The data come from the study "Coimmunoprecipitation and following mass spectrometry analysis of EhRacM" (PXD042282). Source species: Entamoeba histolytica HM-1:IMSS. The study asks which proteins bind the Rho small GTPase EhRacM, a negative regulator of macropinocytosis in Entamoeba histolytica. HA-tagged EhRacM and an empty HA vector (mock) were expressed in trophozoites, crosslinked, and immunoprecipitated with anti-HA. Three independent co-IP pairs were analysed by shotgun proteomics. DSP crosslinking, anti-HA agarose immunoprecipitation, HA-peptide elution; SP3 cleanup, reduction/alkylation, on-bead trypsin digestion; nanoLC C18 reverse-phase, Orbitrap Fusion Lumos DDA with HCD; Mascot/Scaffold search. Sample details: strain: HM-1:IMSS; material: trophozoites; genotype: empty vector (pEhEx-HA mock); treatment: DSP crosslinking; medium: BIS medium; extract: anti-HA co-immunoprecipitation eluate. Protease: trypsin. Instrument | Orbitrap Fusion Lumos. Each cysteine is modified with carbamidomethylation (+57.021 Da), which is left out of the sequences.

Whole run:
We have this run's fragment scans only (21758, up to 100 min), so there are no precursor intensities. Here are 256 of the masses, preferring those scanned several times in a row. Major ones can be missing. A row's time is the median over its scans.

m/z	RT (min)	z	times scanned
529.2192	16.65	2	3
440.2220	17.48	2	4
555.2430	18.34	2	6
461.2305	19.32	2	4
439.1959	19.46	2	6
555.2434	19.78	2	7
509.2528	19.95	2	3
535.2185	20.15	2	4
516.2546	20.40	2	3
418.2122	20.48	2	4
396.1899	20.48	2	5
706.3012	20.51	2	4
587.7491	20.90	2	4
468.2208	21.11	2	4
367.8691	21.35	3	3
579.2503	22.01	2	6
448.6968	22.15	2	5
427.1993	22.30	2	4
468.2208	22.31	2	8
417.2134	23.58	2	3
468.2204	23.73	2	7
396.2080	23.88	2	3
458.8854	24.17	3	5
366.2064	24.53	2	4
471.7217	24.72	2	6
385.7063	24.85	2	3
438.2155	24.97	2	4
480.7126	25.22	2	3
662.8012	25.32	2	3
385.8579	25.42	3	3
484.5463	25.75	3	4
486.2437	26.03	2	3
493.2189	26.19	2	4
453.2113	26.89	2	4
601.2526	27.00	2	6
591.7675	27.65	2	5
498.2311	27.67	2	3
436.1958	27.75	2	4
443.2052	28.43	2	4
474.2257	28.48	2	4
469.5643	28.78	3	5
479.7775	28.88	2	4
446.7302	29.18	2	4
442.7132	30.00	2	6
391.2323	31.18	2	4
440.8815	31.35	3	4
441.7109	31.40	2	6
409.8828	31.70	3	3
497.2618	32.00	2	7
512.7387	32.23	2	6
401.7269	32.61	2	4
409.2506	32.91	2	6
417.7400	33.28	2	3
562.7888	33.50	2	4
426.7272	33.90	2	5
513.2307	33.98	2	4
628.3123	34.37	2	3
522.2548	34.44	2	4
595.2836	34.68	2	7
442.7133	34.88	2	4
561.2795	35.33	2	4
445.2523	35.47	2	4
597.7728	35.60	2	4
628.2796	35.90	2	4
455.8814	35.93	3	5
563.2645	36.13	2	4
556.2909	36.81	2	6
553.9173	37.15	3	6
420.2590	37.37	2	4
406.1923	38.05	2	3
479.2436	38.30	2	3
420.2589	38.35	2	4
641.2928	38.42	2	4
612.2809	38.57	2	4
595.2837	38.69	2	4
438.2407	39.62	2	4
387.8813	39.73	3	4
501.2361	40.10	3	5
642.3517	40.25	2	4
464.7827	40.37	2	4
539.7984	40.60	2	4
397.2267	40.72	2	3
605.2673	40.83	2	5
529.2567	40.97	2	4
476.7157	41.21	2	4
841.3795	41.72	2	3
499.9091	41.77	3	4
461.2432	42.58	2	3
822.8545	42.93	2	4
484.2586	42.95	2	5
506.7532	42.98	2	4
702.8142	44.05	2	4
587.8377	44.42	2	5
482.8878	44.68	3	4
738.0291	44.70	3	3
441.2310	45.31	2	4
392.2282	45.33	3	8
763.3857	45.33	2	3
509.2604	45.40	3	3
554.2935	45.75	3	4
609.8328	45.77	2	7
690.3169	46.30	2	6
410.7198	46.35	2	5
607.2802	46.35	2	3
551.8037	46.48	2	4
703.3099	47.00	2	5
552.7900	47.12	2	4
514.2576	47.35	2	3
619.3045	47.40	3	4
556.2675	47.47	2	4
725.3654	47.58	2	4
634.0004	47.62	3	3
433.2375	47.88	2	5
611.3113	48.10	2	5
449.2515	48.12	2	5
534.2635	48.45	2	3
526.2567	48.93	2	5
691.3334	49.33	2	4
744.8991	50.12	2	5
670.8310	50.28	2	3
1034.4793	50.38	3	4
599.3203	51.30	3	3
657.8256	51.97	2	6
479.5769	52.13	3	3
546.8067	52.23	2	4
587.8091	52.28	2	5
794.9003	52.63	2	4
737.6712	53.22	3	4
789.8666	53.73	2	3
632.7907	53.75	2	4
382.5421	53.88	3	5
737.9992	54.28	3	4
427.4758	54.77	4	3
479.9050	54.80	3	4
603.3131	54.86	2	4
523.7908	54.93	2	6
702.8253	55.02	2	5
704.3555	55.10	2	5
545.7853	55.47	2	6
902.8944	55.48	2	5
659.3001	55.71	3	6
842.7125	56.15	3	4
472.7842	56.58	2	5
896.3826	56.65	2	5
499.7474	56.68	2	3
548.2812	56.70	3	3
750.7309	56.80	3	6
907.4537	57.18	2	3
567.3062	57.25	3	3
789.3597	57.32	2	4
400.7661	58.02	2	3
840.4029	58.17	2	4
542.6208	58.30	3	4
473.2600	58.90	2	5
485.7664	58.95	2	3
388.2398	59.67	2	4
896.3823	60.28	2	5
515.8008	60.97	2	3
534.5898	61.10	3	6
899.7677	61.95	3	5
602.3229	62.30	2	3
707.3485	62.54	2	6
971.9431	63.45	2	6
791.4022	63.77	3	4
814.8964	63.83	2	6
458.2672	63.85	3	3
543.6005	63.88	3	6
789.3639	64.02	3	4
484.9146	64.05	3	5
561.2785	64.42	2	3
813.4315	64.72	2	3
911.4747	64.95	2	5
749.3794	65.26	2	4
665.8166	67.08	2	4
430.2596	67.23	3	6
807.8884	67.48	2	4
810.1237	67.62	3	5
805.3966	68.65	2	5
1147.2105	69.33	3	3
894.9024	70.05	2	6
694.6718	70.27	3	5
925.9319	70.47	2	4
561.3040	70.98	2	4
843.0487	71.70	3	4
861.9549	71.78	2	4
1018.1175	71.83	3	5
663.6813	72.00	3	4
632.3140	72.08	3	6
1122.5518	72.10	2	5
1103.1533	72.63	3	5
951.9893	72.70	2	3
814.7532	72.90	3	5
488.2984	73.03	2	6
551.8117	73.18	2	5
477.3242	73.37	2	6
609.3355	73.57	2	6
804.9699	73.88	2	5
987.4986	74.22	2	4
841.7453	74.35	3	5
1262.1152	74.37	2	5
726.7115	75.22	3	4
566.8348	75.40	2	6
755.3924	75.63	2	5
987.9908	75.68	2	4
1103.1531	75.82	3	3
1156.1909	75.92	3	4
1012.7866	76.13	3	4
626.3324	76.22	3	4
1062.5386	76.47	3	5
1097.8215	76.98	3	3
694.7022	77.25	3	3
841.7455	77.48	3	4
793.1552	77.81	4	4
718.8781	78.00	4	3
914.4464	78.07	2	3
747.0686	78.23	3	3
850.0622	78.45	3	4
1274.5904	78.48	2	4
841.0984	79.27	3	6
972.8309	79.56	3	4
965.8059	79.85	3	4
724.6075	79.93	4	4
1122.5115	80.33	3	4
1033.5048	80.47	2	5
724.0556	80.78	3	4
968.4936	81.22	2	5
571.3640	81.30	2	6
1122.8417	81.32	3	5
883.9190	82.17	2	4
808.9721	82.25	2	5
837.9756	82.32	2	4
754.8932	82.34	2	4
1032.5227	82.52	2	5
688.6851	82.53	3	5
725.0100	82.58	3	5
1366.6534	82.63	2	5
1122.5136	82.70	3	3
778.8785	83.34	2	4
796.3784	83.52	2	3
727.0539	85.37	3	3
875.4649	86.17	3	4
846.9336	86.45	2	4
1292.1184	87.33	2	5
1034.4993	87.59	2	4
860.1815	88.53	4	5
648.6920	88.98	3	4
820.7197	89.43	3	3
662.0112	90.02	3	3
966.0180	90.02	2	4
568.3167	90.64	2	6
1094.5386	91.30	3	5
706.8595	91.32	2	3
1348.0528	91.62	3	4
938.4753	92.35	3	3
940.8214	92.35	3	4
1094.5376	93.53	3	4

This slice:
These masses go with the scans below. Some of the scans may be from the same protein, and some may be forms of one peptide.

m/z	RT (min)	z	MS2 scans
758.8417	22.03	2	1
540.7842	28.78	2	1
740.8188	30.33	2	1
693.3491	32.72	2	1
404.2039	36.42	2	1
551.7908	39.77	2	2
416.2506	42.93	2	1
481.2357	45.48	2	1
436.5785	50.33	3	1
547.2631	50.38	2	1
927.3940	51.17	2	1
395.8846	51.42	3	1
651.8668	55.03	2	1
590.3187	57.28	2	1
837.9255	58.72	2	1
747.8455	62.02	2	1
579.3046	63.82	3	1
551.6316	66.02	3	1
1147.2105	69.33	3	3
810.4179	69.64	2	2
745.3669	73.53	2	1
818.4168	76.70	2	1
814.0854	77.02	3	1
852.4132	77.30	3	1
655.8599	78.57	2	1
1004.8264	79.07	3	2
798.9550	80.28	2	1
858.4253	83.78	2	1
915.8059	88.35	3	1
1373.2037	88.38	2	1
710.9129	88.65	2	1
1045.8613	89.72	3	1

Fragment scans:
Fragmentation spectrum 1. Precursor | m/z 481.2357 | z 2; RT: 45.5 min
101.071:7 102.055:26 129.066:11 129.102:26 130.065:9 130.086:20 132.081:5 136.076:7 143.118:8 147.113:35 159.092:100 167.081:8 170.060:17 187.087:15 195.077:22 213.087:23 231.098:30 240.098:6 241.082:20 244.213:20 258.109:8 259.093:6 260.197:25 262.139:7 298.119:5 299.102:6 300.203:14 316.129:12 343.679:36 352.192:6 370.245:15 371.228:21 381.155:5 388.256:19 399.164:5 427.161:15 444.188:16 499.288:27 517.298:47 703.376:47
Candidates:
1. EEWEQLK [firm]
Source protein: Coronin (EHI_083590, C4M943)
Interpreted peaks: 159.092 = imm. W, 517.298 = y(4), 703.376 = y(5), 343.679 = y(5)-NH3++, 147.113 = y(1), 231.098 = a(2), 499.288 = y(4)-H2O, 129.102 = y(1)-H2O, 102.055 = a(1), 260.197 = y(2), 371.228 = y(3)-NH3, 241.082 = b(2)-H2O, 130.086 = y(1)-NH3, 388.256 = y(3), 444.188 = internal WEQ, 370.245 = y(3)-H2O, 427.161 = b(3)-H2O, 316.129 = internal EW, 258.109 = internal EQ, 101.071 = imm. Q, 259.093 = b(2), 240.098 = internal EQ-H2O, 352.192 = y(5)++, 298.119 = internal EW-H2O

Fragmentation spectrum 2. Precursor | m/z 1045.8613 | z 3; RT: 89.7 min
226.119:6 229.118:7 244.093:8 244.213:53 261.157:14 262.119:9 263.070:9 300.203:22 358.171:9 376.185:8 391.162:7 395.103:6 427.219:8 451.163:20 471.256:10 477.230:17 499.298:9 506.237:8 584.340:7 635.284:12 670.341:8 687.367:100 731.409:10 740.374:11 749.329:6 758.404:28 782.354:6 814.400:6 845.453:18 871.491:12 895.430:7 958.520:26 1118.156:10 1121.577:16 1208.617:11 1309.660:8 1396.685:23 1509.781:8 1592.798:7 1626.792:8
Candidates:
1. NKDIIFNPFFNEFISTSYSLAPLTDNK [firm]
Source protein: Thioredoxin domain-containing protein (EHI_175280, B1N3J4)
Interpreted peaks: 687.367 = y(6), 758.404 = y(7), 958.520 = y(9), 1396.685 = y(13), 845.453 = b(7), 477.230 = y(4), 1121.577 = y(10), 261.157 = y(2), 871.491 = y(8), 635.284 = internal PFFNE, 740.374 = b(12)++, 1208.617 = y(11), 731.409 = b(6), 471.256 = b(4), 262.119 = internal FN, 358.171 = b(3), 1509.781 = y(14), 670.341 = y(6)-NH3, 427.219 = internal PLTD, 1309.660 = y(12), 1626.792 = b(13), 244.093 = internal NE, 506.237 = internal FNPF, 376.185 = y(3), 391.162 = internal FNE, 584.340 = b(5), 229.118 = internal DI, 226.119 = b(2)-NH3, 782.354 = internal PFFNEF

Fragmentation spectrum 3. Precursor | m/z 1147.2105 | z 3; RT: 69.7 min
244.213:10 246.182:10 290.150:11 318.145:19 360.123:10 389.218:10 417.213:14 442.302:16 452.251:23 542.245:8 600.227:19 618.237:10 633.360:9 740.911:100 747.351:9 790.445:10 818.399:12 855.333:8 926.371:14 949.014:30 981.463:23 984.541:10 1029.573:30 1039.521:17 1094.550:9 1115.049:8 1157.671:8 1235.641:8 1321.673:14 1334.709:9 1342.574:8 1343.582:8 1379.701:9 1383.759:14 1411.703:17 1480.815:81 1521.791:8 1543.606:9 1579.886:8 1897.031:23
Candidates:
1. EGTSNEPDM[+15.9949]SFNFAPGYVPPEKPAASFNPVVK [good]
Source protein: Coronin (EHI_083590, C4M943)
Interpreted peaks: 740.911 = y(14)++, 1480.815 = y(14), 949.014 = y(18)++, 1029.573 = y(10), 452.251 = internal PPEK, 1897.031 = y(18), 600.227 = b(6)-H2O, 318.145 = internal PGY, 1411.703 = y(26)++, 442.302 = y(4), 1383.759 = y(13), 417.213 = internal PGYV, 246.182 = y(2), 618.237 = b(6), 790.445 = y(7), 984.541 = y(19)++, 360.123 = internal PDM[+15.9949], 1379.701 = y(26)-CH4SO++, 1543.606 = b(14), 1579.886 = y(15), 1157.671 = y(11)

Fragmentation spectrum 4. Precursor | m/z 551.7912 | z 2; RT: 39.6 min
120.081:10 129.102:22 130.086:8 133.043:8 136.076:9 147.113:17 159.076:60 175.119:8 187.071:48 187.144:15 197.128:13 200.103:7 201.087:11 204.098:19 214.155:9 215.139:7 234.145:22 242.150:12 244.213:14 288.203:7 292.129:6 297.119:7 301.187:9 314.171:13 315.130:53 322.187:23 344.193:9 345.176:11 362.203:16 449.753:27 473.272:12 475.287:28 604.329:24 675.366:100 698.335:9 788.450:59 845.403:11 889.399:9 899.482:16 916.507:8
Candidates:
1. DAQIAELQSK [firm]
Source protein: Coronin (EHI_083590, C4M943)
Interpreted peaks: 675.366 = y(6), 159.076 = a(2), 788.450 = y(7), 315.130 = b(3), 187.071 = b(2), 475.287 = y(4), 449.753 = y(8)-H2O++, 604.329 = y(5), 234.145 = y(2), 129.102 = y(1)-H2O, 147.113 = y(1), 899.482 = y(8)-NH3, 362.203 = y(3), 314.171 = internal IAE, 242.150 = internal QI, 201.087 = internal AE, 345.176 = y(3)-NH3, 344.193 = y(3)-H2O, 214.155 = internal QI-CO, 130.086 = y(1)-NH3, 916.507 = y(8), 200.103 = internal AQ, 297.119 = b(3)-H2O

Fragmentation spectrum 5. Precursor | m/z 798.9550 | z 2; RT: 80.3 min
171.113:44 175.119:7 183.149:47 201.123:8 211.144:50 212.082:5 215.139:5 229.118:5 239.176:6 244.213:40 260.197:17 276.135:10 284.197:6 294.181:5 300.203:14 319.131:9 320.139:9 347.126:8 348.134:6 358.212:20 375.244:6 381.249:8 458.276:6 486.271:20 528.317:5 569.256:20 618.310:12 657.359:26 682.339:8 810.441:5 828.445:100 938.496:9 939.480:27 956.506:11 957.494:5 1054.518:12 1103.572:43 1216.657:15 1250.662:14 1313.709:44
Candidates:
1. VALPLFQPINEDIK [firm]
Source protein: Thioredoxin domain-containing protein (EHI_175280, B1N3J4)
Interpreted peaks: 828.445 = y(7), 211.144 = internal LP, 183.149 = internal LP-CO, 171.113 = b(2), 1313.709 = y(11), 1103.572 = y(9), 939.480 = y(8)-NH3, 657.359 = y(11)++, 569.256 = internal PINED, 486.271 = internal PLFQ, 358.212 = internal PLF, 260.197 = y(2), 1216.657 = y(10), 618.310 = y(5), 956.506 = y(8), 276.135 = internal FQ, 938.496 = y(8)-H2O, 201.123 = internal DI-CO, 381.249 = b(4), 682.339 = internal PINEDI, 284.197 = b(3), 229.118 = internal DI, 810.441 = y(7)-H2O

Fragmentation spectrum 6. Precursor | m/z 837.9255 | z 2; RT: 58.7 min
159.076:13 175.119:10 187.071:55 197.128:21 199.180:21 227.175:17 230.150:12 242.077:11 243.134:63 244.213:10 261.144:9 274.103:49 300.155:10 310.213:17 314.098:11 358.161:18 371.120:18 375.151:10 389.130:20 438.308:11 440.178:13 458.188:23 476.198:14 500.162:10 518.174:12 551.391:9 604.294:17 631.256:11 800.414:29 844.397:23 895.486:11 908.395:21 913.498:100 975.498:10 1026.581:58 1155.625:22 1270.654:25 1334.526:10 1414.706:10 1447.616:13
Candidates:
1. SGETTKPVIIEDSGEL [firm]
Source protein: Peptidyl-prolyl cis-trans isomerase (EHI_083580, C4M942)
Interpreted peaks: 913.498 = b(9), 243.134 = y(2)-H2O, 1026.581 = b(10), 187.071 = internal GE, 274.103 = b(3), 800.414 = b(8), 1270.654 = b(12), 458.188 = b(5)-H2O, 1155.625 = b(11), 199.180 = internal II-CO, 197.128 = internal PV, 389.130 = internal EDSG, 358.161 = internal IED, 310.213 = internal PVI, 227.175 = internal II, 604.294 = b(6), 476.198 = b(5), 159.076 = internal GE-CO, 230.150 = internal TK, 438.308 = internal KPVI, 895.486 = b(9)-H2O, 631.256 = y(6)-H2O, 1414.706 = b(14), 300.155 = y(3)-H2O, 375.151 = b(4), 261.144 = y(2)

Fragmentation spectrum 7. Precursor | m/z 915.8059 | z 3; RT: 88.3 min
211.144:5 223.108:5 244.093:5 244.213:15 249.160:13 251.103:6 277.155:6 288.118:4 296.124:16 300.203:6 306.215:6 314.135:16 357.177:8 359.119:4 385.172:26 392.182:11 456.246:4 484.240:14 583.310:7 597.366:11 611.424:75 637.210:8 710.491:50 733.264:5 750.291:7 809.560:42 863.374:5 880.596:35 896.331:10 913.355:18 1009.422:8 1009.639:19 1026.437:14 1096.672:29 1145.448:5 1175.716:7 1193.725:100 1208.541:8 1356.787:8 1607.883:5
Candidates:
1. LYDYDNEIISYYPSEAVVPIILR [firm]
Source protein: THO complex subunitTHOC2 C-terminal domain-containing protein (EHI_052850, C4M3S4)
Interpreted peaks: 1193.725 = y(11), 611.424 = y(5), 710.491 = y(6), 809.560 = y(7), 880.596 = y(8), 1096.672 = y(10), 385.172 = internal PSEA, 1009.639 = y(9), 913.355 = b(7), 296.124 = internal PSE-H2O, 314.135 = internal PSE, 484.240 = internal PSEAV, 1026.437 = b(8), 249.160 = a(2), 597.366 = y(11)++, 392.182 = b(3), 896.331 = b(7)-NH3, 357.177 = internal NEI, 1009.422 = b(8)-NH3, 1208.541 = b(10)-H2O, 1356.787 = y(12), 583.310 = internal PSEAVV, 1175.716 = y(11)-H2O, 251.103 = internal SY, 277.155 = b(2), 306.215 = y(5)++, 223.108 = internal SY-CO, 244.093 = internal NE, 211.144 = internal PI, 359.119 = internal DNE, 288.118 = internal SEA

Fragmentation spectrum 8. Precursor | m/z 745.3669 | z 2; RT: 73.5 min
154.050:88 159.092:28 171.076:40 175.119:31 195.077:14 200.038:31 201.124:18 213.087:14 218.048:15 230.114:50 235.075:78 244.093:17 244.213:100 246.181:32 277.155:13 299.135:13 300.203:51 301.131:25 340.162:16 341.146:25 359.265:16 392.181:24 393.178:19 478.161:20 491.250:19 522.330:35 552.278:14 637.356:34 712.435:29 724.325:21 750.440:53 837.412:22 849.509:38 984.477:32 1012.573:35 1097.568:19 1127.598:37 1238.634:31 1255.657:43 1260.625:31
Candidates:
1. SM[+15.9949]QDYVLDYLVK [firm]
Source protein: Uncharacterized protein (EHI_124350, C4LZH3)
Interpreted peaks: 235.075 = b(2), 750.440 = y(6), 1255.657 = y(10), 171.076 = b(2)-CH4SO, 849.509 = y(7), 1127.598 = y(9), 522.330 = y(4), 1012.573 = y(8), 637.356 = y(5), 246.181 = y(2), 1238.634 = y(10)-NH3, 392.181 = internal LDY, 478.161 = b(4), 491.250 = internal DYVL, 359.265 = y(3), 299.135 = b(3)-CH4SO

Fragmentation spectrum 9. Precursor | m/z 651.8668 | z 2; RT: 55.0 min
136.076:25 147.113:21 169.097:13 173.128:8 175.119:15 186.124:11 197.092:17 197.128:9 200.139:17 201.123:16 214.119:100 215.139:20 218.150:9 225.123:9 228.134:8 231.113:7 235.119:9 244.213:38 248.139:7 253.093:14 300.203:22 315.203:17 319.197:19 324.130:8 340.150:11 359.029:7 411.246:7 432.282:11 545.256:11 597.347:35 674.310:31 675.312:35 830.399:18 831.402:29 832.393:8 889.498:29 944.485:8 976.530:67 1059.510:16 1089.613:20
Candidates:
1. VNISGSEALITAK [firm]
Source protein: THO complex subunitTHOC2 C-terminal domain-containing protein (EHI_052850, C4M3S4)
Interpreted peaks: 214.119 = b(2), 976.530 = y(10), 889.498 = y(9), 147.113 = y(1), 215.139 = internal IT, 1089.613 = y(11), 319.197 = y(3), 200.139 = y(2)-H2O, 197.092 = b(2)-NH3, 201.123 = y(2)-NH3, 432.282 = y(4), 186.124 = a(2), 218.150 = y(2), 197.128 = internal IT-H2O, 228.134 = internal NI

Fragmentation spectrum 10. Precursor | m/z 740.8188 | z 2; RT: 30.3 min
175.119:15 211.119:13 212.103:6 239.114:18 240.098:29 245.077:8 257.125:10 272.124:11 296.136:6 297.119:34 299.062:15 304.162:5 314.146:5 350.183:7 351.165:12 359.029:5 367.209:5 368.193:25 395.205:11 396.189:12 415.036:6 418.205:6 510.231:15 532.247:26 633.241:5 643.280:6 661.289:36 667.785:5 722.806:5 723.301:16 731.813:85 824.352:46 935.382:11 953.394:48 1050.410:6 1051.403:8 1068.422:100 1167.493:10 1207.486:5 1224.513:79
Candidates:
1. QQGVDEYENNER [firm]
Source protein: THO complex subunitTHOC2 C-terminal domain-containing protein (EHI_052850, C4M3S4)
Interpreted peaks: 1068.422 = y(8), 731.813 = parent-H2O++, 1224.513 = y(10), 953.394 = y(7), 824.352 = y(6), 661.289 = y(5), 297.119 = b(3)-NH3, 240.098 = b(2)-NH3, 532.247 = y(4), 239.114 = b(2)-H2O, 175.119 = y(1), 510.231 = b(5)-H2O, 396.189 = b(4)-NH3, 395.205 = b(4)-H2O, 272.124 = internal GVD, 935.382 = y(7)-H2O, 1167.493 = y(9), 257.125 = b(2), 245.077 = internal DE, 1051.403 = y(8)-NH3, 643.280 = y(5)-H2O, 1050.410 = y(8)-H2O, 418.205 = y(3), 296.136 = b(3)-H2O, 304.162 = y(2), 1207.486 = y(10)-NH3, 314.146 = b(3), 667.785 = y(11)-H2O++

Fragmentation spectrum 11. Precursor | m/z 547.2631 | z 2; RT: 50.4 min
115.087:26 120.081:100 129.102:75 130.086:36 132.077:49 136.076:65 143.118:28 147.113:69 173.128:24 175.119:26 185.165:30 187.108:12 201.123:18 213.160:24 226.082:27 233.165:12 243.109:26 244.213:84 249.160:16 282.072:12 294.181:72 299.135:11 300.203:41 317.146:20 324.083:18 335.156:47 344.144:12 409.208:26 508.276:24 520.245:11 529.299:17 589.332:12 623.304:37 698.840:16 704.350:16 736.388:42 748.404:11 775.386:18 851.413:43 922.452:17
Candidates:
1. NQDLDVDFK [firm]
Source protein: Thioredoxin domain-containing protein (EHI_175280, B1N3J4)
Interpreted peaks: 120.081 = imm. F, 129.102 = y(1)-H2O, 294.181 = y(2), 147.113 = y(1), 851.413 = y(7), 736.388 = y(6), 623.304 = y(5), 130.086 = y(1)-NH3, 226.082 = b(2)-NH3, 243.109 = b(2), 409.208 = y(3), 508.276 = y(4), 344.144 = internal DLD

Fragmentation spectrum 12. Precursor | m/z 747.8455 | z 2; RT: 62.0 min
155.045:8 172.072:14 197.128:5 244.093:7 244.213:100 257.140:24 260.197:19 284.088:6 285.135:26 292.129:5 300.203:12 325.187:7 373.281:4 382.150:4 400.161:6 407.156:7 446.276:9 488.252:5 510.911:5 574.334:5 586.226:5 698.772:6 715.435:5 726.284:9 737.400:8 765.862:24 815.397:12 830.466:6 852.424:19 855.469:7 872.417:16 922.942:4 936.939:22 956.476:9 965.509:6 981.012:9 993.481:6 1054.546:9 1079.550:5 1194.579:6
Candidates:
1. GNEDNIDYQWIK [firm]
Source protein: Papain family cysteine protease domain containing protein (EHI_182770, C4LV58)
Interpreted peaks: 852.424 = y(6), 260.197 = y(2), 172.072 = b(2), 446.276 = y(3), 737.400 = y(5), 155.045 = b(2)-NH3, 407.156 = internal DYQ, 284.088 = b(3)-NH3, 965.509 = y(7), 1194.579 = y(9), 1079.550 = y(8), 574.334 = y(4)

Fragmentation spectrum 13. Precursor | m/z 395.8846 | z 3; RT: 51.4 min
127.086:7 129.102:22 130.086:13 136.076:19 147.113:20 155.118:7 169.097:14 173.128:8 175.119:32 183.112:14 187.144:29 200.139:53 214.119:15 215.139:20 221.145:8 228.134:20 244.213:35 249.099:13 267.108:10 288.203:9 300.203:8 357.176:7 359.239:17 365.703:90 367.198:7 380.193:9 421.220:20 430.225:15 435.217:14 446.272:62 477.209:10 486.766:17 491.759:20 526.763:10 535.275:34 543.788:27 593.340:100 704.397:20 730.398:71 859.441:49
Candidates:
1. VNLEHFSAIR [firm]
Source protein: THO complex subunitTHOC2 C-terminal domain-containing protein (EHI_052850, C4M3S4)
Interpreted peaks: 593.340 = y(5), 365.703 = y(6)++, 730.398 = y(6), 446.272 = y(4), 200.139 = internal NL-CO, 859.441 = y(7), 535.275 = y(9)-NH3++, 175.119 = y(1), 543.788 = y(9)++, 228.134 = internal NL, 421.220 = y(7)-H2O++, 486.766 = y(8)++, 359.239 = y(3), 430.225 = y(7)++, 214.119 = b(2), 249.099 = internal EH-H2O, 267.108 = internal EH, 288.203 = y(2), 380.193 = internal LEH, 357.176 = internal NLE

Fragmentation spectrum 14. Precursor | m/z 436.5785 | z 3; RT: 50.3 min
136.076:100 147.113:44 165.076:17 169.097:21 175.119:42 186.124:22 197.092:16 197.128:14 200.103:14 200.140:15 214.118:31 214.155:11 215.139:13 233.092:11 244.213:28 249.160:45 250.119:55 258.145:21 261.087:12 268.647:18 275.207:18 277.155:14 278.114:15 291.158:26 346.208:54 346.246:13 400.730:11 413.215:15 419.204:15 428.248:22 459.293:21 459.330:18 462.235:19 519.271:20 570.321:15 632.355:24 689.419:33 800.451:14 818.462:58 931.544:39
Candidates:
1. VNYLETELAKK [firm]
Source protein: Coronin (EHI_083590, C4M943)
Interpreted peaks: 136.076 = imm. Y, 818.462 = y(7), 250.119 = internal NY-CO, 249.160 = internal YL-CO, 147.113 = y(1), 931.544 = y(8), 689.419 = y(6), 214.118 = b(2), 186.124 = a(2), 459.330 = y(4), 275.207 = y(2), 197.092 = b(2)-NH3, 200.140 = internal AK, 278.114 = internal NY, 277.155 = internal YL, 800.451 = y(7)-H2O, 346.246 = y(3), 400.730 = y(7)-H2O++

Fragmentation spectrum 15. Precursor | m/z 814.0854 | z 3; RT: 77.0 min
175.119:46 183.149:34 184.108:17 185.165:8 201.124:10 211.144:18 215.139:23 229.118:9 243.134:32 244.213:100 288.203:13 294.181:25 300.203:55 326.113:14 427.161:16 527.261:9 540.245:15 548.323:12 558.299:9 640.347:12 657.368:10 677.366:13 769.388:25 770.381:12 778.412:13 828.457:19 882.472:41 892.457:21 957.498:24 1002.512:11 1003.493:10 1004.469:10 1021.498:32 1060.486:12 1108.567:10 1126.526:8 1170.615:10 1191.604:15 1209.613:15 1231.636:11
Candidates:
1. IELFEHLPETPIENTELM[+15.9949]IR [firm]
Source protein: THO complex subunitTHOC2 C-terminal domain-containing protein (EHI_052850, C4M3S4)
Interpreted peaks: 175.119 = y(1), 882.472 = b(7), 183.149 = internal LP-CO, 243.134 = b(2), 1021.498 = y(8), 769.388 = b(6), 957.498 = y(8)-CH4SO, 215.139 = a(2), 892.457 = y(7), 828.457 = y(7)-CH4SO, 211.144 = internal LP, 1191.604 = b(10)-H2O, 1209.613 = b(10), 288.203 = y(2), 778.412 = y(6), 677.366 = y(5), 548.323 = y(4), 1231.636 = y(10), 1108.567 = b(9), 1004.469 = y(8)-NH3, 527.261 = internal LFEH

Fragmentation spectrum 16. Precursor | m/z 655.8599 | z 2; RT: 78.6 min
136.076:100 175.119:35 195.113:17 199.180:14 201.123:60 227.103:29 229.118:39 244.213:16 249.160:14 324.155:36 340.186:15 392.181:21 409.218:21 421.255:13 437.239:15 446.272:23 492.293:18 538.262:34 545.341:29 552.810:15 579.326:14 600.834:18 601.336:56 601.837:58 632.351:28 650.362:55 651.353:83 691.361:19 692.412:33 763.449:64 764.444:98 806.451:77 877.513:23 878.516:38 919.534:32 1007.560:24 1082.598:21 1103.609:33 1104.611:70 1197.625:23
Candidates:
1. IDYLNFVSIAR [firm]
Source protein: Thioredoxin domain-containing protein (EHI_175280, B1N3J4)
Interpreted peaks: 136.076 = imm. Y, 806.451 = y(7), 201.123 = a(2), 229.118 = b(2), 175.119 = y(1), 538.262 = internal YLNF, 692.412 = y(6), 919.534 = y(8), 545.341 = y(5), 1197.625 = y(10), 446.272 = y(4), 1082.598 = y(9), 392.181 = b(3)

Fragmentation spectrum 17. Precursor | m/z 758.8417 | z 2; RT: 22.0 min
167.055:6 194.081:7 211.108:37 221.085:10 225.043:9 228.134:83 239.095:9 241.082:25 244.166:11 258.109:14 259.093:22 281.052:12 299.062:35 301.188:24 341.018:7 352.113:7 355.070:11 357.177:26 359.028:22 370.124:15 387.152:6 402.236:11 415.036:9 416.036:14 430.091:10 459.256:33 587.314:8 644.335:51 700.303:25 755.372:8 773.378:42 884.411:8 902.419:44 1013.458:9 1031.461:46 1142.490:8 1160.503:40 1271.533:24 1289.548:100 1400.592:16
Candidates:
1. VQEEEEEGQGTGPK [firm]
Source protein: Sulfite exporter TauE/SafE family protein (EHI_078310, C4M550)
Interpreted peaks: 1289.548 = y(12), 228.134 = b(2), 644.335 = y(7), 1031.461 = y(10), 902.419 = y(9), 773.378 = y(8), 1160.503 = y(11), 211.108 = b(2)-NH3, 459.256 = y(5), 357.177 = b(3), 241.082 = internal EE-H2O, 700.303 = y(13)-H2O++, 1271.533 = y(12)-H2O, 301.188 = y(3), 259.093 = internal EE, 1400.592 = y(13)-NH3, 258.109 = internal QE, 244.166 = y(2), 402.236 = y(4), 1013.458 = y(10)-H2O, 1142.490 = y(11)-H2O, 755.372 = y(8)-H2O, 884.411 = y(9)-H2O, 587.314 = y(6), 387.152 = internal QEE

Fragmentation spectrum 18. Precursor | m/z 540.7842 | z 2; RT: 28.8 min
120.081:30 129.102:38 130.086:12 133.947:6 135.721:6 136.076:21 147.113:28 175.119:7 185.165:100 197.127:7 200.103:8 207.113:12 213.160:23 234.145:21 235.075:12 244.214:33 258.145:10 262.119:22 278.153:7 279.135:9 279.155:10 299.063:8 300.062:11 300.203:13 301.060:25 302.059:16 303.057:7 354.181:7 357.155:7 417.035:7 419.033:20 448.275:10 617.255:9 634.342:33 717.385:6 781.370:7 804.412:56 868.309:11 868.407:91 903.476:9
Candidates:
1. IVSM[+15.9949]GETISK [firm]
Source protein: Alpha-type protein kinase domain-containing protein (EHI_049760, C4LUH5)
Interpreted peaks: 185.165 = a(2), 868.407 = y(8), 804.412 = y(8)-CH4SO, 129.102 = y(1)-H2O, 634.342 = y(6), 147.113 = y(1), 213.160 = b(2), 234.145 = y(2), 130.086 = y(1)-NH3, 235.075 = internal SM[+15.9949], 448.275 = y(4), 903.476 = y(9)-CH4SO, 781.370 = y(7)

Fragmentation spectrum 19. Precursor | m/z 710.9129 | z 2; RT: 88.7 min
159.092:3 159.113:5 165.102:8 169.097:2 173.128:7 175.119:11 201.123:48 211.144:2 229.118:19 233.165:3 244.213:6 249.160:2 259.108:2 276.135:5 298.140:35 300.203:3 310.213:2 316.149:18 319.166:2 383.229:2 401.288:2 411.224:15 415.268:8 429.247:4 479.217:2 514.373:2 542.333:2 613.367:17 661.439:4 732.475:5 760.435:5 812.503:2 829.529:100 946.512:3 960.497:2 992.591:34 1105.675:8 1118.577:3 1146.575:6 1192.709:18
Candidates:
1. DISLYPAFIIIR [firm]
Source protein: Thioredoxin domain-containing protein (EHI_175280, B1N3J4)
Interpreted peaks: 829.529 = y(7), 201.123 = a(2), 298.140 = b(3)-H2O, 992.591 = y(8), 229.118 = b(2), 1192.709 = y(10), 316.149 = b(3), 411.224 = b(4)-H2O, 175.119 = y(1), 1105.675 = y(9), 415.268 = y(7)++, 732.475 = y(6), 429.247 = internal PAFI, 661.439 = y(5), 542.333 = internal PAFII, 514.373 = y(4), 812.503 = y(7)-NH3, 169.097 = internal PA, 401.288 = y(3)

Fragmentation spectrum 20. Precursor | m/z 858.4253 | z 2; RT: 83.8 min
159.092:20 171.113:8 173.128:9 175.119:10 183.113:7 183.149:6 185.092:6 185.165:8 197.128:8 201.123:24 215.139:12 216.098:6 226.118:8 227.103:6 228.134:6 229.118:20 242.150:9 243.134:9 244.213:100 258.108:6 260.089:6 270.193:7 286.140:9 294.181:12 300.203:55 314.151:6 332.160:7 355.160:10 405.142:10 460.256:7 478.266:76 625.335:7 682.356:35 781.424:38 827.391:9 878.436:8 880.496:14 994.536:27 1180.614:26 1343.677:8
Candidates:
1. IDGSYWNVVGFPSFK [firm]
Source protein: Septum formation protein maf, putative (EHI_146200, C4M3R2)
Interpreted peaks: 478.266 = y(4), 781.424 = y(7), 682.356 = y(6), 994.536 = y(9), 1180.614 = y(10), 201.123 = a(2), 159.092 = imm. W, 229.118 = b(2), 880.496 = y(8), 294.181 = y(2), 355.160 = b(4)-H2O, 286.140 = b(3), 1343.677 = y(11), 625.335 = y(5), 460.256 = y(4)-H2O, 332.160 = internal FPS, 314.151 = internal FPS-H2O, 185.092 = internal PS, 260.089 = internal DGS

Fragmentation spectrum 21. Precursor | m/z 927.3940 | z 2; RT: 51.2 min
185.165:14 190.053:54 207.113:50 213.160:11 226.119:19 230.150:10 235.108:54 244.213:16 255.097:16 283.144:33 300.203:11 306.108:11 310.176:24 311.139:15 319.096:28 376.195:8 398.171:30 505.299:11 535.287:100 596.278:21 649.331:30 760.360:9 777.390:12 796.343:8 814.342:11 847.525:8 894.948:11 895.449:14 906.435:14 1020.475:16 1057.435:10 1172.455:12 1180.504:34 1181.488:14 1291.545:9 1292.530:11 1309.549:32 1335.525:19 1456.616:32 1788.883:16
Candidates:
1. AYYFECNEQNPQYK [firm]
Source protein: Papain family cysteine protease domain containing protein (EHI_182770, C4LV58)
Interpreted peaks: 535.287 = y(4), 235.108 = b(2), 207.113 = a(2), 1180.504 = y(9), 283.144 = internal YF-CO, 1456.616 = y(11), 1309.549 = y(10), 649.331 = y(5), 398.171 = b(3), 310.176 = y(2), 226.119 = internal PQ, 1020.475 = y(8), 311.139 = internal YF, 906.435 = y(7), 777.390 = y(6), 1292.530 = y(10)-NH3, 760.360 = y(6)-NH3, 1291.545 = y(10)-H2O

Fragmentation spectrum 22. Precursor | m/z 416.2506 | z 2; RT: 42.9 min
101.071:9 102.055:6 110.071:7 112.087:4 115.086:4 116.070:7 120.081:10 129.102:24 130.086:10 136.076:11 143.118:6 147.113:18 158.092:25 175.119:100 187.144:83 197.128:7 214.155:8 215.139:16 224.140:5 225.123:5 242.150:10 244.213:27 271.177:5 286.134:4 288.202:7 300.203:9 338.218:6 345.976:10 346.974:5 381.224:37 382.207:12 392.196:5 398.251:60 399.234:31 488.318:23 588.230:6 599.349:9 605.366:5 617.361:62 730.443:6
Candidates:
1. TLESILR [fair]
2. TLETIVR [speculative]
The fragments do not clearly separate these candidates.
Interpreted peaks, assuming the first: 175.119 = y(1), 187.144 = a(2), 617.361 = y(5), 158.092 = y(1)-NH3, 488.318 = y(4), 215.139 = b(2), 599.349 = y(5)-H2O, 197.128 = b(2)-H2O, 288.202 = y(2), 102.055 = imm. E, 730.443 = y(6), 271.177 = y(2)-NH3, 112.087 = imm. R-NH3

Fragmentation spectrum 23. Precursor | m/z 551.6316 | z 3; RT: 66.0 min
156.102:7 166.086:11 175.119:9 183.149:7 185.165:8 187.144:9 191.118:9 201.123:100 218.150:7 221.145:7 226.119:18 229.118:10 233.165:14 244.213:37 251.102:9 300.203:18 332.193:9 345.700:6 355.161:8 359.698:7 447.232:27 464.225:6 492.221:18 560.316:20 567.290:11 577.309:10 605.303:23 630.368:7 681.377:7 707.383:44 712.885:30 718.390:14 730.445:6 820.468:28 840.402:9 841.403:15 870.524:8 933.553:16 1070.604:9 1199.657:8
Candidates:
1. DIPQEHLIFISNAR [firm]
Source protein: Thioredoxin domain-containing protein (EHI_175280, B1N3J4)
Interpreted peaks: 201.123 = a(2), 707.383 = y(6), 712.885 = y(12)++, 820.468 = y(7), 447.232 = y(4), 605.303 = internal PQEHL, 560.316 = y(5), 492.221 = internal PQEH, 226.119 = internal PQ, 933.553 = y(8), 718.390 = internal PQEHLI, 229.118 = b(2), 1070.604 = y(9), 175.119 = y(1), 355.161 = internal PQE, 1199.657 = y(10)

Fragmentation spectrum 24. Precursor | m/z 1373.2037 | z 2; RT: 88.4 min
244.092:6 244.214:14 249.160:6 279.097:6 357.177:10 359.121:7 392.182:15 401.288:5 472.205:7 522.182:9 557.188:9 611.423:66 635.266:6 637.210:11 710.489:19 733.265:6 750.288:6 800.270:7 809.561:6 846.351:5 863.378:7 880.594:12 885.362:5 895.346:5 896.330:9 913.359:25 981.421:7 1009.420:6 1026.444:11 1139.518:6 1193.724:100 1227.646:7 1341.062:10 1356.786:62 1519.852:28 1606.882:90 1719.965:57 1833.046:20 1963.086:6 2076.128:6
Same neutral mass as scan 7, in a different charge state and at about the same time. Recurring here: scan 7's b(7), b(8), y(5), y(6), y(7), y(8), y(11) and y(12).
Candidates:
1. LYDYDNEIISYYPSEAVVPIILR [firm]
Source protein: THO complex subunitTHOC2 C-terminal domain-containing protein (EHI_052850, C4M3S4)
Interpreted peaks: 1193.724 = y(11), 1606.882 = y(14), 611.423 = y(5), 1356.786 = y(12), 1719.965 = y(15), 1519.852 = y(13), 913.359 = b(7), 1833.046 = y(16), 710.489 = y(6), 392.182 = b(3), 880.594 = y(8), 1026.444 = b(8), 357.177 = internal NEI, 896.330 = b(7)-NH3, 522.182 = internal YDNE, 557.188 = internal YDYD, 359.121 = internal DNE, 472.205 = internal DNEI, 2076.128 = y(18), 1009.420 = b(8)-NH3, 279.097 = internal YD, 244.092 = internal NE, 249.160 = a(2), 809.561 = y(7), 1139.518 = b(9), 885.362 = a(7), 895.346 = b(7)-H2O, 401.288 = y(3)

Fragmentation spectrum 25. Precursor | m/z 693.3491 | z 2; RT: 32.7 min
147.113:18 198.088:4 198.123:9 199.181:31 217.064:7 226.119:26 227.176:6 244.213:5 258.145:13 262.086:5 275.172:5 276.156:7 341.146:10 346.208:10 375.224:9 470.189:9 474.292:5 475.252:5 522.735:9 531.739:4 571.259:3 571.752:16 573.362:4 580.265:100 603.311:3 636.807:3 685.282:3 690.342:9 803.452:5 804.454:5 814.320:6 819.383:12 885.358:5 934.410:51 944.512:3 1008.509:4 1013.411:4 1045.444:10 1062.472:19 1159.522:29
Candidates:
1. LLPQDESQEAQK [firm]
Source protein: Sulfite exporter TauE/SafE family protein (EHI_078310, C4M550)
Interpreted peaks: 580.265 = y(10)++, 934.410 = y(8), 199.181 = a(2), 1159.522 = y(10), 226.119 = internal PQ, 1062.472 = y(9), 147.113 = y(1), 571.752 = y(10)-NH3++, 258.145 = y(2)-NH3, 819.383 = y(7), 341.146 = internal PQD, 1045.444 = y(9)-NH3, 346.208 = y(3), 690.342 = y(6), 470.189 = internal PQDE, 522.735 = y(9)-H2O++, 198.123 = internal PQ-CO, 227.176 = b(2), 275.172 = y(2), 475.252 = y(4), 531.739 = y(9)++, 685.282 = internal PQDESQ, 603.311 = y(5), 571.259 = y(10)-H2O++, 636.807 = y(11)++
Further peaks fit a co-eluting peptide: M[+15.9949]NDGM[+15.9949]TEVVVEK (2+), giving 262.086 = b(2), 276.156 = y(2), 375.224 = y(3), 474.292 = y(4), 573.362 = y(5), 803.452 = y(7)

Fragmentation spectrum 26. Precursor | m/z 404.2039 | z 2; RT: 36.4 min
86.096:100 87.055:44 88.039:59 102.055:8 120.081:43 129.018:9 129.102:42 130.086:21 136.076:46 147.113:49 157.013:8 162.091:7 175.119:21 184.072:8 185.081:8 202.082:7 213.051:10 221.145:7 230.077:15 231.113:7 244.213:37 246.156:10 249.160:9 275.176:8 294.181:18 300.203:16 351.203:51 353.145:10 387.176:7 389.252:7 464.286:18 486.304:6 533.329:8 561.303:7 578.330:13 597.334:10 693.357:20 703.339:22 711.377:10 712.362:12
Candidates:
1. NDNLGFK [firm]
Source protein: Sulfite exporter TauE/SafE family protein (EHI_078310, C4M550)
Interpreted peaks: 86.096 = imm. L/I, 88.039 = imm. D, 351.203 = y(3), 147.113 = y(1), 87.055 = a(1), 120.081 = imm. F, 129.102 = y(1)-H2O, 130.086 = y(1)-NH3, 693.357 = y(6), 464.286 = y(4), 294.181 = y(2), 230.077 = b(2), 578.330 = y(5), 213.051 = b(2)-NH3, 561.303 = y(5)-NH3, 202.082 = a(2)

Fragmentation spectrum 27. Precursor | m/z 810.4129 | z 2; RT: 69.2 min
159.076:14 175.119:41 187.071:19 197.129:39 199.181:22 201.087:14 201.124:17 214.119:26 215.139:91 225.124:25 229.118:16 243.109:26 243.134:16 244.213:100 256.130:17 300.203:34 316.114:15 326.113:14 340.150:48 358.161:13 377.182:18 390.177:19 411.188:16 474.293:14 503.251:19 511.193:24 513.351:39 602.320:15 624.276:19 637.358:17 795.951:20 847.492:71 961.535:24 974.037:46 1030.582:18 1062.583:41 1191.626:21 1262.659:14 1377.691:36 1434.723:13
Candidates:
1. EIDAETNPLYEVVK [firm]
Source protein: Thioredoxin domain-containing protein (EHI_175280, B1N3J4)
Interpreted peaks: 215.139 = a(2), 847.492 = y(7), 340.150 = b(3)-H2O, 1062.583 = y(9), 1377.691 = y(12), 225.124 = b(2)-H2O, 961.535 = y(8), 1191.626 = y(10), 187.071 = internal DA, 503.251 = internal PLYE, 637.358 = y(5), 201.124 = internal ID-CO, 411.188 = b(4)-H2O, 229.118 = internal ID, 243.134 = b(2), 602.320 = internal PLYEV, 316.114 = internal DAE, 1262.659 = y(11), 474.293 = y(4), 159.076 = internal DA-CO, 201.087 = internal AE, 358.161 = b(3)

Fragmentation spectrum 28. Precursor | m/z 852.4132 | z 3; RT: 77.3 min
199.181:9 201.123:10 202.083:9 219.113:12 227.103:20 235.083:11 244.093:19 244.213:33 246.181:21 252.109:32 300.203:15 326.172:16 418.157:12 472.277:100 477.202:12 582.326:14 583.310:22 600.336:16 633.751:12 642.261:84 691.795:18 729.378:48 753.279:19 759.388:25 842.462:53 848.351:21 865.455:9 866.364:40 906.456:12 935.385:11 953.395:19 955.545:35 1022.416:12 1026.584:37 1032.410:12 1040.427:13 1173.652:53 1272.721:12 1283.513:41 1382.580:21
Candidates:
1. NHPDSDSISSNEVFALLEQPEVK [firm]
Source protein: Thioredoxin domain-containing protein (EHI_175280, B1N3J4)
Interpreted peaks: 472.277 = y(4), 642.261 = b(12)++, 842.462 = y(7), 1173.652 = y(10), 729.378 = y(6), 1283.513 = b(12), 866.364 = b(8), 1026.584 = y(9), 955.545 = y(8), 252.109 = b(2), 583.310 = y(5)-NH3, 1382.580 = b(13), 246.181 = y(2), 848.351 = b(8)-H2O, 227.103 = internal PE, 753.279 = b(7), 244.093 = internal NE, 953.395 = b(9), 691.795 = b(13)++, 326.172 = internal PEV, 600.336 = y(5), 582.326 = y(5)-H2O, 1040.427 = b(10), 477.202 = b(9)++, 418.157 = internal SSNE, 633.751 = b(12)-NH3++, 219.113 = internal FA, 1022.416 = b(10)-H2O, 1272.721 = y(11), 235.083 = b(2)-NH3, 935.385 = b(9)-H2O, 201.123 = internal SI, 202.083 = internal SN

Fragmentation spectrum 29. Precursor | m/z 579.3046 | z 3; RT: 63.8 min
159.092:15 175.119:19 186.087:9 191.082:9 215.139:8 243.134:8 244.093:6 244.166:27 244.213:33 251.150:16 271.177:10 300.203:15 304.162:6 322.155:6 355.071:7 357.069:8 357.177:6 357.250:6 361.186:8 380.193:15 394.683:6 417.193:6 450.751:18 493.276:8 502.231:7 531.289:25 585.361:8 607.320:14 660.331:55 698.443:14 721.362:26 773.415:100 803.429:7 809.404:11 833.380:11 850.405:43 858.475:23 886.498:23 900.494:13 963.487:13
Candidates:
1. LHELNNEIIENLER [firm]
Source protein: THO complex subunitTHOC2 C-terminal domain-containing protein (EHI_052850, C4M3S4)
Interpreted peaks: 773.415 = y(6), 660.331 = y(5), 850.405 = b(7), 721.362 = b(6), 531.289 = y(4), 886.498 = y(7), 175.119 = y(1), 251.150 = b(2), 380.193 = b(3), 607.320 = b(5), 963.487 = b(8), 833.380 = b(7)-NH3, 361.186 = b(6)++, 493.276 = b(4), 243.134 = internal EL, 215.139 = internal EL-CO, 417.193 = b(7)-NH3++, 304.162 = y(2), 244.093 = internal NE, 322.155 = y(5)-NH3++, 357.177 = internal ELN

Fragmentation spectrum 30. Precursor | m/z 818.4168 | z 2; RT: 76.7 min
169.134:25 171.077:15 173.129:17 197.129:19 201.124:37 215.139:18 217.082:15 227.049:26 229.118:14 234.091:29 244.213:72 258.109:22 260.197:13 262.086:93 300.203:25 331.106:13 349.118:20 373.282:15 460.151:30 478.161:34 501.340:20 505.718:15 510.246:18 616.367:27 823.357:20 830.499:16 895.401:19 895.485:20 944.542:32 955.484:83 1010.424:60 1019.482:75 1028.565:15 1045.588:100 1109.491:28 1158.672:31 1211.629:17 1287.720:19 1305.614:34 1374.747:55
Candidates:
1. TCSEITNTLDQLIK [firm]
Source protein: THO complex subunitTHOC2 C-terminal domain-containing protein (EHI_052850, C4M3S4)
Interpreted peaks: 1045.588 = y(9), 262.086 = b(2), 1374.747 = y(12), 201.124 = internal LD-CO, 478.161 = b(4), 944.542 = y(8), 1158.672 = y(10), 460.151 = b(4)-H2O, 234.091 = a(2), 616.367 = y(5), 349.118 = b(3), 501.340 = y(4), 197.129 = internal IT-H2O, 1287.720 = y(11), 215.139 = internal IT, 830.499 = y(7), 373.282 = y(3), 1028.565 = y(9)-NH3, 217.082 = internal SE, 229.118 = internal LD, 331.106 = b(3)-H2O, 260.197 = y(2)

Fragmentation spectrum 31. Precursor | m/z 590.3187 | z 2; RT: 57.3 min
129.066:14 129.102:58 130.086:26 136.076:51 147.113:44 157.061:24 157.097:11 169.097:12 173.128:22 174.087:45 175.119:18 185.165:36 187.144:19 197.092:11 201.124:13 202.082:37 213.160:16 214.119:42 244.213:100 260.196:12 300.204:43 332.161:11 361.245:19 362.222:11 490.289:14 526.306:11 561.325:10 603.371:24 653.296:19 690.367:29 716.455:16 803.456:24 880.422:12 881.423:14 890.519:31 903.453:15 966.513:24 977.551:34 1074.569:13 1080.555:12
Relative to scan 14, this peptide measures about 128.09 Da lighter. The peaks in common include scan 14's b(2) and y(1). Shifted by that mass: that scan's y(6) to 561.325 (y(5) here), y(7) to 690.367 (y(6) here), y(8) to 803.456 (y(7) here).
Candidates:
1. VNYLETELAK [firm]
Source protein: Coronin (EHI_083590, C4M943)
Interpreted peaks: 129.102 = y(1)-H2O, 136.076 = imm. Y, 147.113 = y(1), 214.119 = b(2), 690.367 = y(6), 130.086 = y(1)-NH3, 803.456 = y(7), 966.513 = y(8), 201.124 = y(2)-NH3, 1080.555 = y(9), 197.092 = b(2)-NH3, 561.325 = y(5)
Further peaks fit a co-eluting peptide: NSSSSLLETLK (2+), giving 202.082 = b(2), 260.196 = y(2), 361.245 = y(3), 490.289 = y(4), 603.371 = y(5), 716.455 = y(6), 890.519 = y(8), 977.551 = y(9)

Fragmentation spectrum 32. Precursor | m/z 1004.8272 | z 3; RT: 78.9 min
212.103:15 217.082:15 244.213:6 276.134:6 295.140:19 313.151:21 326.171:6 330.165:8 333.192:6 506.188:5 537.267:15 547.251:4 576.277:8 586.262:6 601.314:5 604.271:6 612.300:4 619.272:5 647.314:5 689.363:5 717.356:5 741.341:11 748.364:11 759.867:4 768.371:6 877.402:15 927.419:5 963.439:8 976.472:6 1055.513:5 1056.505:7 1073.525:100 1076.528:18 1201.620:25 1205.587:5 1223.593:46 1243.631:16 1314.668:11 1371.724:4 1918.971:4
Candidates:
1. KSEIFQDDIFPNTYAGIPVETANEWK [firm]
Source protein: Coronin (EHI_083590, C4M943)
Interpreted peaks: 1073.525 = y(9), 1223.593 = b(10), 313.151 = internal PNT, 295.140 = internal PNT-H2O, 1076.528 = b(9), 1243.631 = y(11), 212.103 = internal PN, 537.267 = y(9)++, 217.082 = internal SE, 877.402 = y(7), 1314.668 = y(12), 748.364 = y(6), 330.165 = internal SEI, 576.277 = y(4), 963.439 = b(8), 1056.505 = y(9)-NH3, 976.472 = y(8), 604.271 = internal PNTYAG, 333.192 = y(2), 326.171 = internal PVE, 768.371 = b(13)++, 276.134 = internal FQ, 647.314 = y(5), 1055.513 = y(9)-H2O, 506.188 = internal FQDD, 1205.587 = b(10)-H2O, 612.300 = b(10)++, 547.251 = internal PNTYA

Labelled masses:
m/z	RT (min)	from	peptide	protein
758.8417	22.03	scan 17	VQEEEEEGQGTGPK	Sulfite exporter TauE/SafE family protein (C4M550)
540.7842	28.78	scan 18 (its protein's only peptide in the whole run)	IVSM[+15.9949]GETISK	Alpha-type protein kinase domain-containing protein (C4LUH5) (rests on one peptide)
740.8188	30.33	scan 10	QQGVDEYENNER	THO complex subunitTHOC2 C-terminal domain-containing protein (C4M3S4)
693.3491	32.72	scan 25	LLPQDESQEAQK	Sulfite exporter TauE/SafE family protein (C4M550)
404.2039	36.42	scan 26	NDNLGFK	Sulfite exporter TauE/SafE family protein (C4M550)
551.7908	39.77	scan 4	DAQIAELQSK	Coronin (C4M943)
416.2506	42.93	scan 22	TLESILR (uncertain)	-
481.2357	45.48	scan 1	EEWEQLK	Coronin (C4M943)
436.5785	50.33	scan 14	VNYLETELAKK	Coronin (C4M943)
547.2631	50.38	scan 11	NQDLDVDFK	Thioredoxin domain-containing protein (B1N3J4)
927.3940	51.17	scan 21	AYYFECNEQNPQYK	Papain family cysteine protease domain containing protein (C4LV58)
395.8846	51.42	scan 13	VNLEHFSAIR	THO complex subunitTHOC2 C-terminal domain-containing protein (C4M3S4)
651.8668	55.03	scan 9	VNISGSEALITAK	THO complex subunitTHOC2 C-terminal domain-containing protein (C4M3S4)
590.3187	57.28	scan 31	VNYLETELAK	Coronin (C4M943)
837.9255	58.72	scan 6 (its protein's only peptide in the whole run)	SGETTKPVIIEDSGEL	Peptidyl-prolyl cis-trans isomerase (C4M942) (rests on one peptide)
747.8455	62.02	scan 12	GNEDNIDYQWIK	Papain family cysteine protease domain containing protein (C4LV58)
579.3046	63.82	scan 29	LHELNNEIIENLER	THO complex subunitTHOC2 C-terminal domain-containing protein (C4M3S4)
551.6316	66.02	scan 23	DIPQEHLIFISNAR	Thioredoxin domain-containing protein (B1N3J4)
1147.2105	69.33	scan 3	EGTSNEPDM[+15.9949]SFNFAPGYVPPEKPAASFNPVVK	Coronin (C4M943)
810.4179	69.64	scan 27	EIDAETNPLYEVVK	Thioredoxin domain-containing protein (B1N3J4)
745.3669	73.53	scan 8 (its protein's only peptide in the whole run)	SM[+15.9949]QDYVLDYLVK	Uncharacterized protein (C4LZH3) (rests on one peptide)
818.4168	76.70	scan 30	TCSEITNTLDQLIK	THO complex subunitTHOC2 C-terminal domain-containing protein (C4M3S4)
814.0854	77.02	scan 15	IELFEHLPETPIENTELM[+15.9949]IR	THO complex subunitTHOC2 C-terminal domain-containing protein (C4M3S4)
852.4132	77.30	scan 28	NHPDSDSISSNEVFALLEQPEVK	Thioredoxin domain-containing protein (B1N3J4)
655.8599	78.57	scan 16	IDYLNFVSIAR	Thioredoxin domain-containing protein (B1N3J4)
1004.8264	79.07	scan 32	KSEIFQDDIFPNTYAGIPVETANEWK	Coronin (C4M943)
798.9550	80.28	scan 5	VALPLFQPINEDIK	Thioredoxin domain-containing protein (B1N3J4)
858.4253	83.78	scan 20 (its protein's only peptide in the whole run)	IDGSYWNVVGFPSFK	Septum formation protein maf, putative (C4M3R2) (rests on one peptide)
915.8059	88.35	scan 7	LYDYDNEIISYYPSEAVVPIILR	THO complex subunitTHOC2 C-terminal domain-containing protein (C4M3S4)
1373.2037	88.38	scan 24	LYDYDNEIISYYPSEAVVPIILR	THO complex subunitTHOC2 C-terminal domain-containing protein (C4M3S4)
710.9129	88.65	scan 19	DISLYPAFIIIR	Thioredoxin domain-containing protein (B1N3J4)
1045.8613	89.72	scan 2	NKDIIFNPFFNEFISTSYSLAPLTDNK	Thioredoxin domain-containing protein (B1N3J4)

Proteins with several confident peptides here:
- Scans 1, 3, 4, 14, 31 and 32: 6 peptides of Coronin (EHI_083590, C4M943). These scans cover residues 328-385, 398-404 and 407-427 of its 433 residues.
- Scans 2, 5, 11, 16, 19, 23, 27 and 28: 8 peptides of Thioredoxin domain-containing protein (EHI_175280, B1N3J4). These scans cover residues 59-67, 82-93, 149-175, 220-233, 254-264, 328-341, 420-433 and 464-486 of its 510 residues.
- Scans 7, 9, 10, 13, 15, 24, 29 and 30: 7 peptides of THO complex subunitTHOC2 C-terminal domain-containing protein (EHI_052850, C4M3S4). These scans cover residues 53-75, 176-195, 265-278, 452-463, 523-532, 566-578 and 704-717 of its 735 residues.
- Scans 12 and 21: 2 peptides of Papain family cysteine protease domain containing protein (EHI_182770, C4LV58). These scans cover residues 248-261 and 594-605 of its 627 residues.
- Scans 17, 25 and 26: 3 peptides of Sulfite exporter TauE/SafE family protein (EHI_078310, C4M550). These scans cover residues 185-210 and 438-444 of its 460 residues.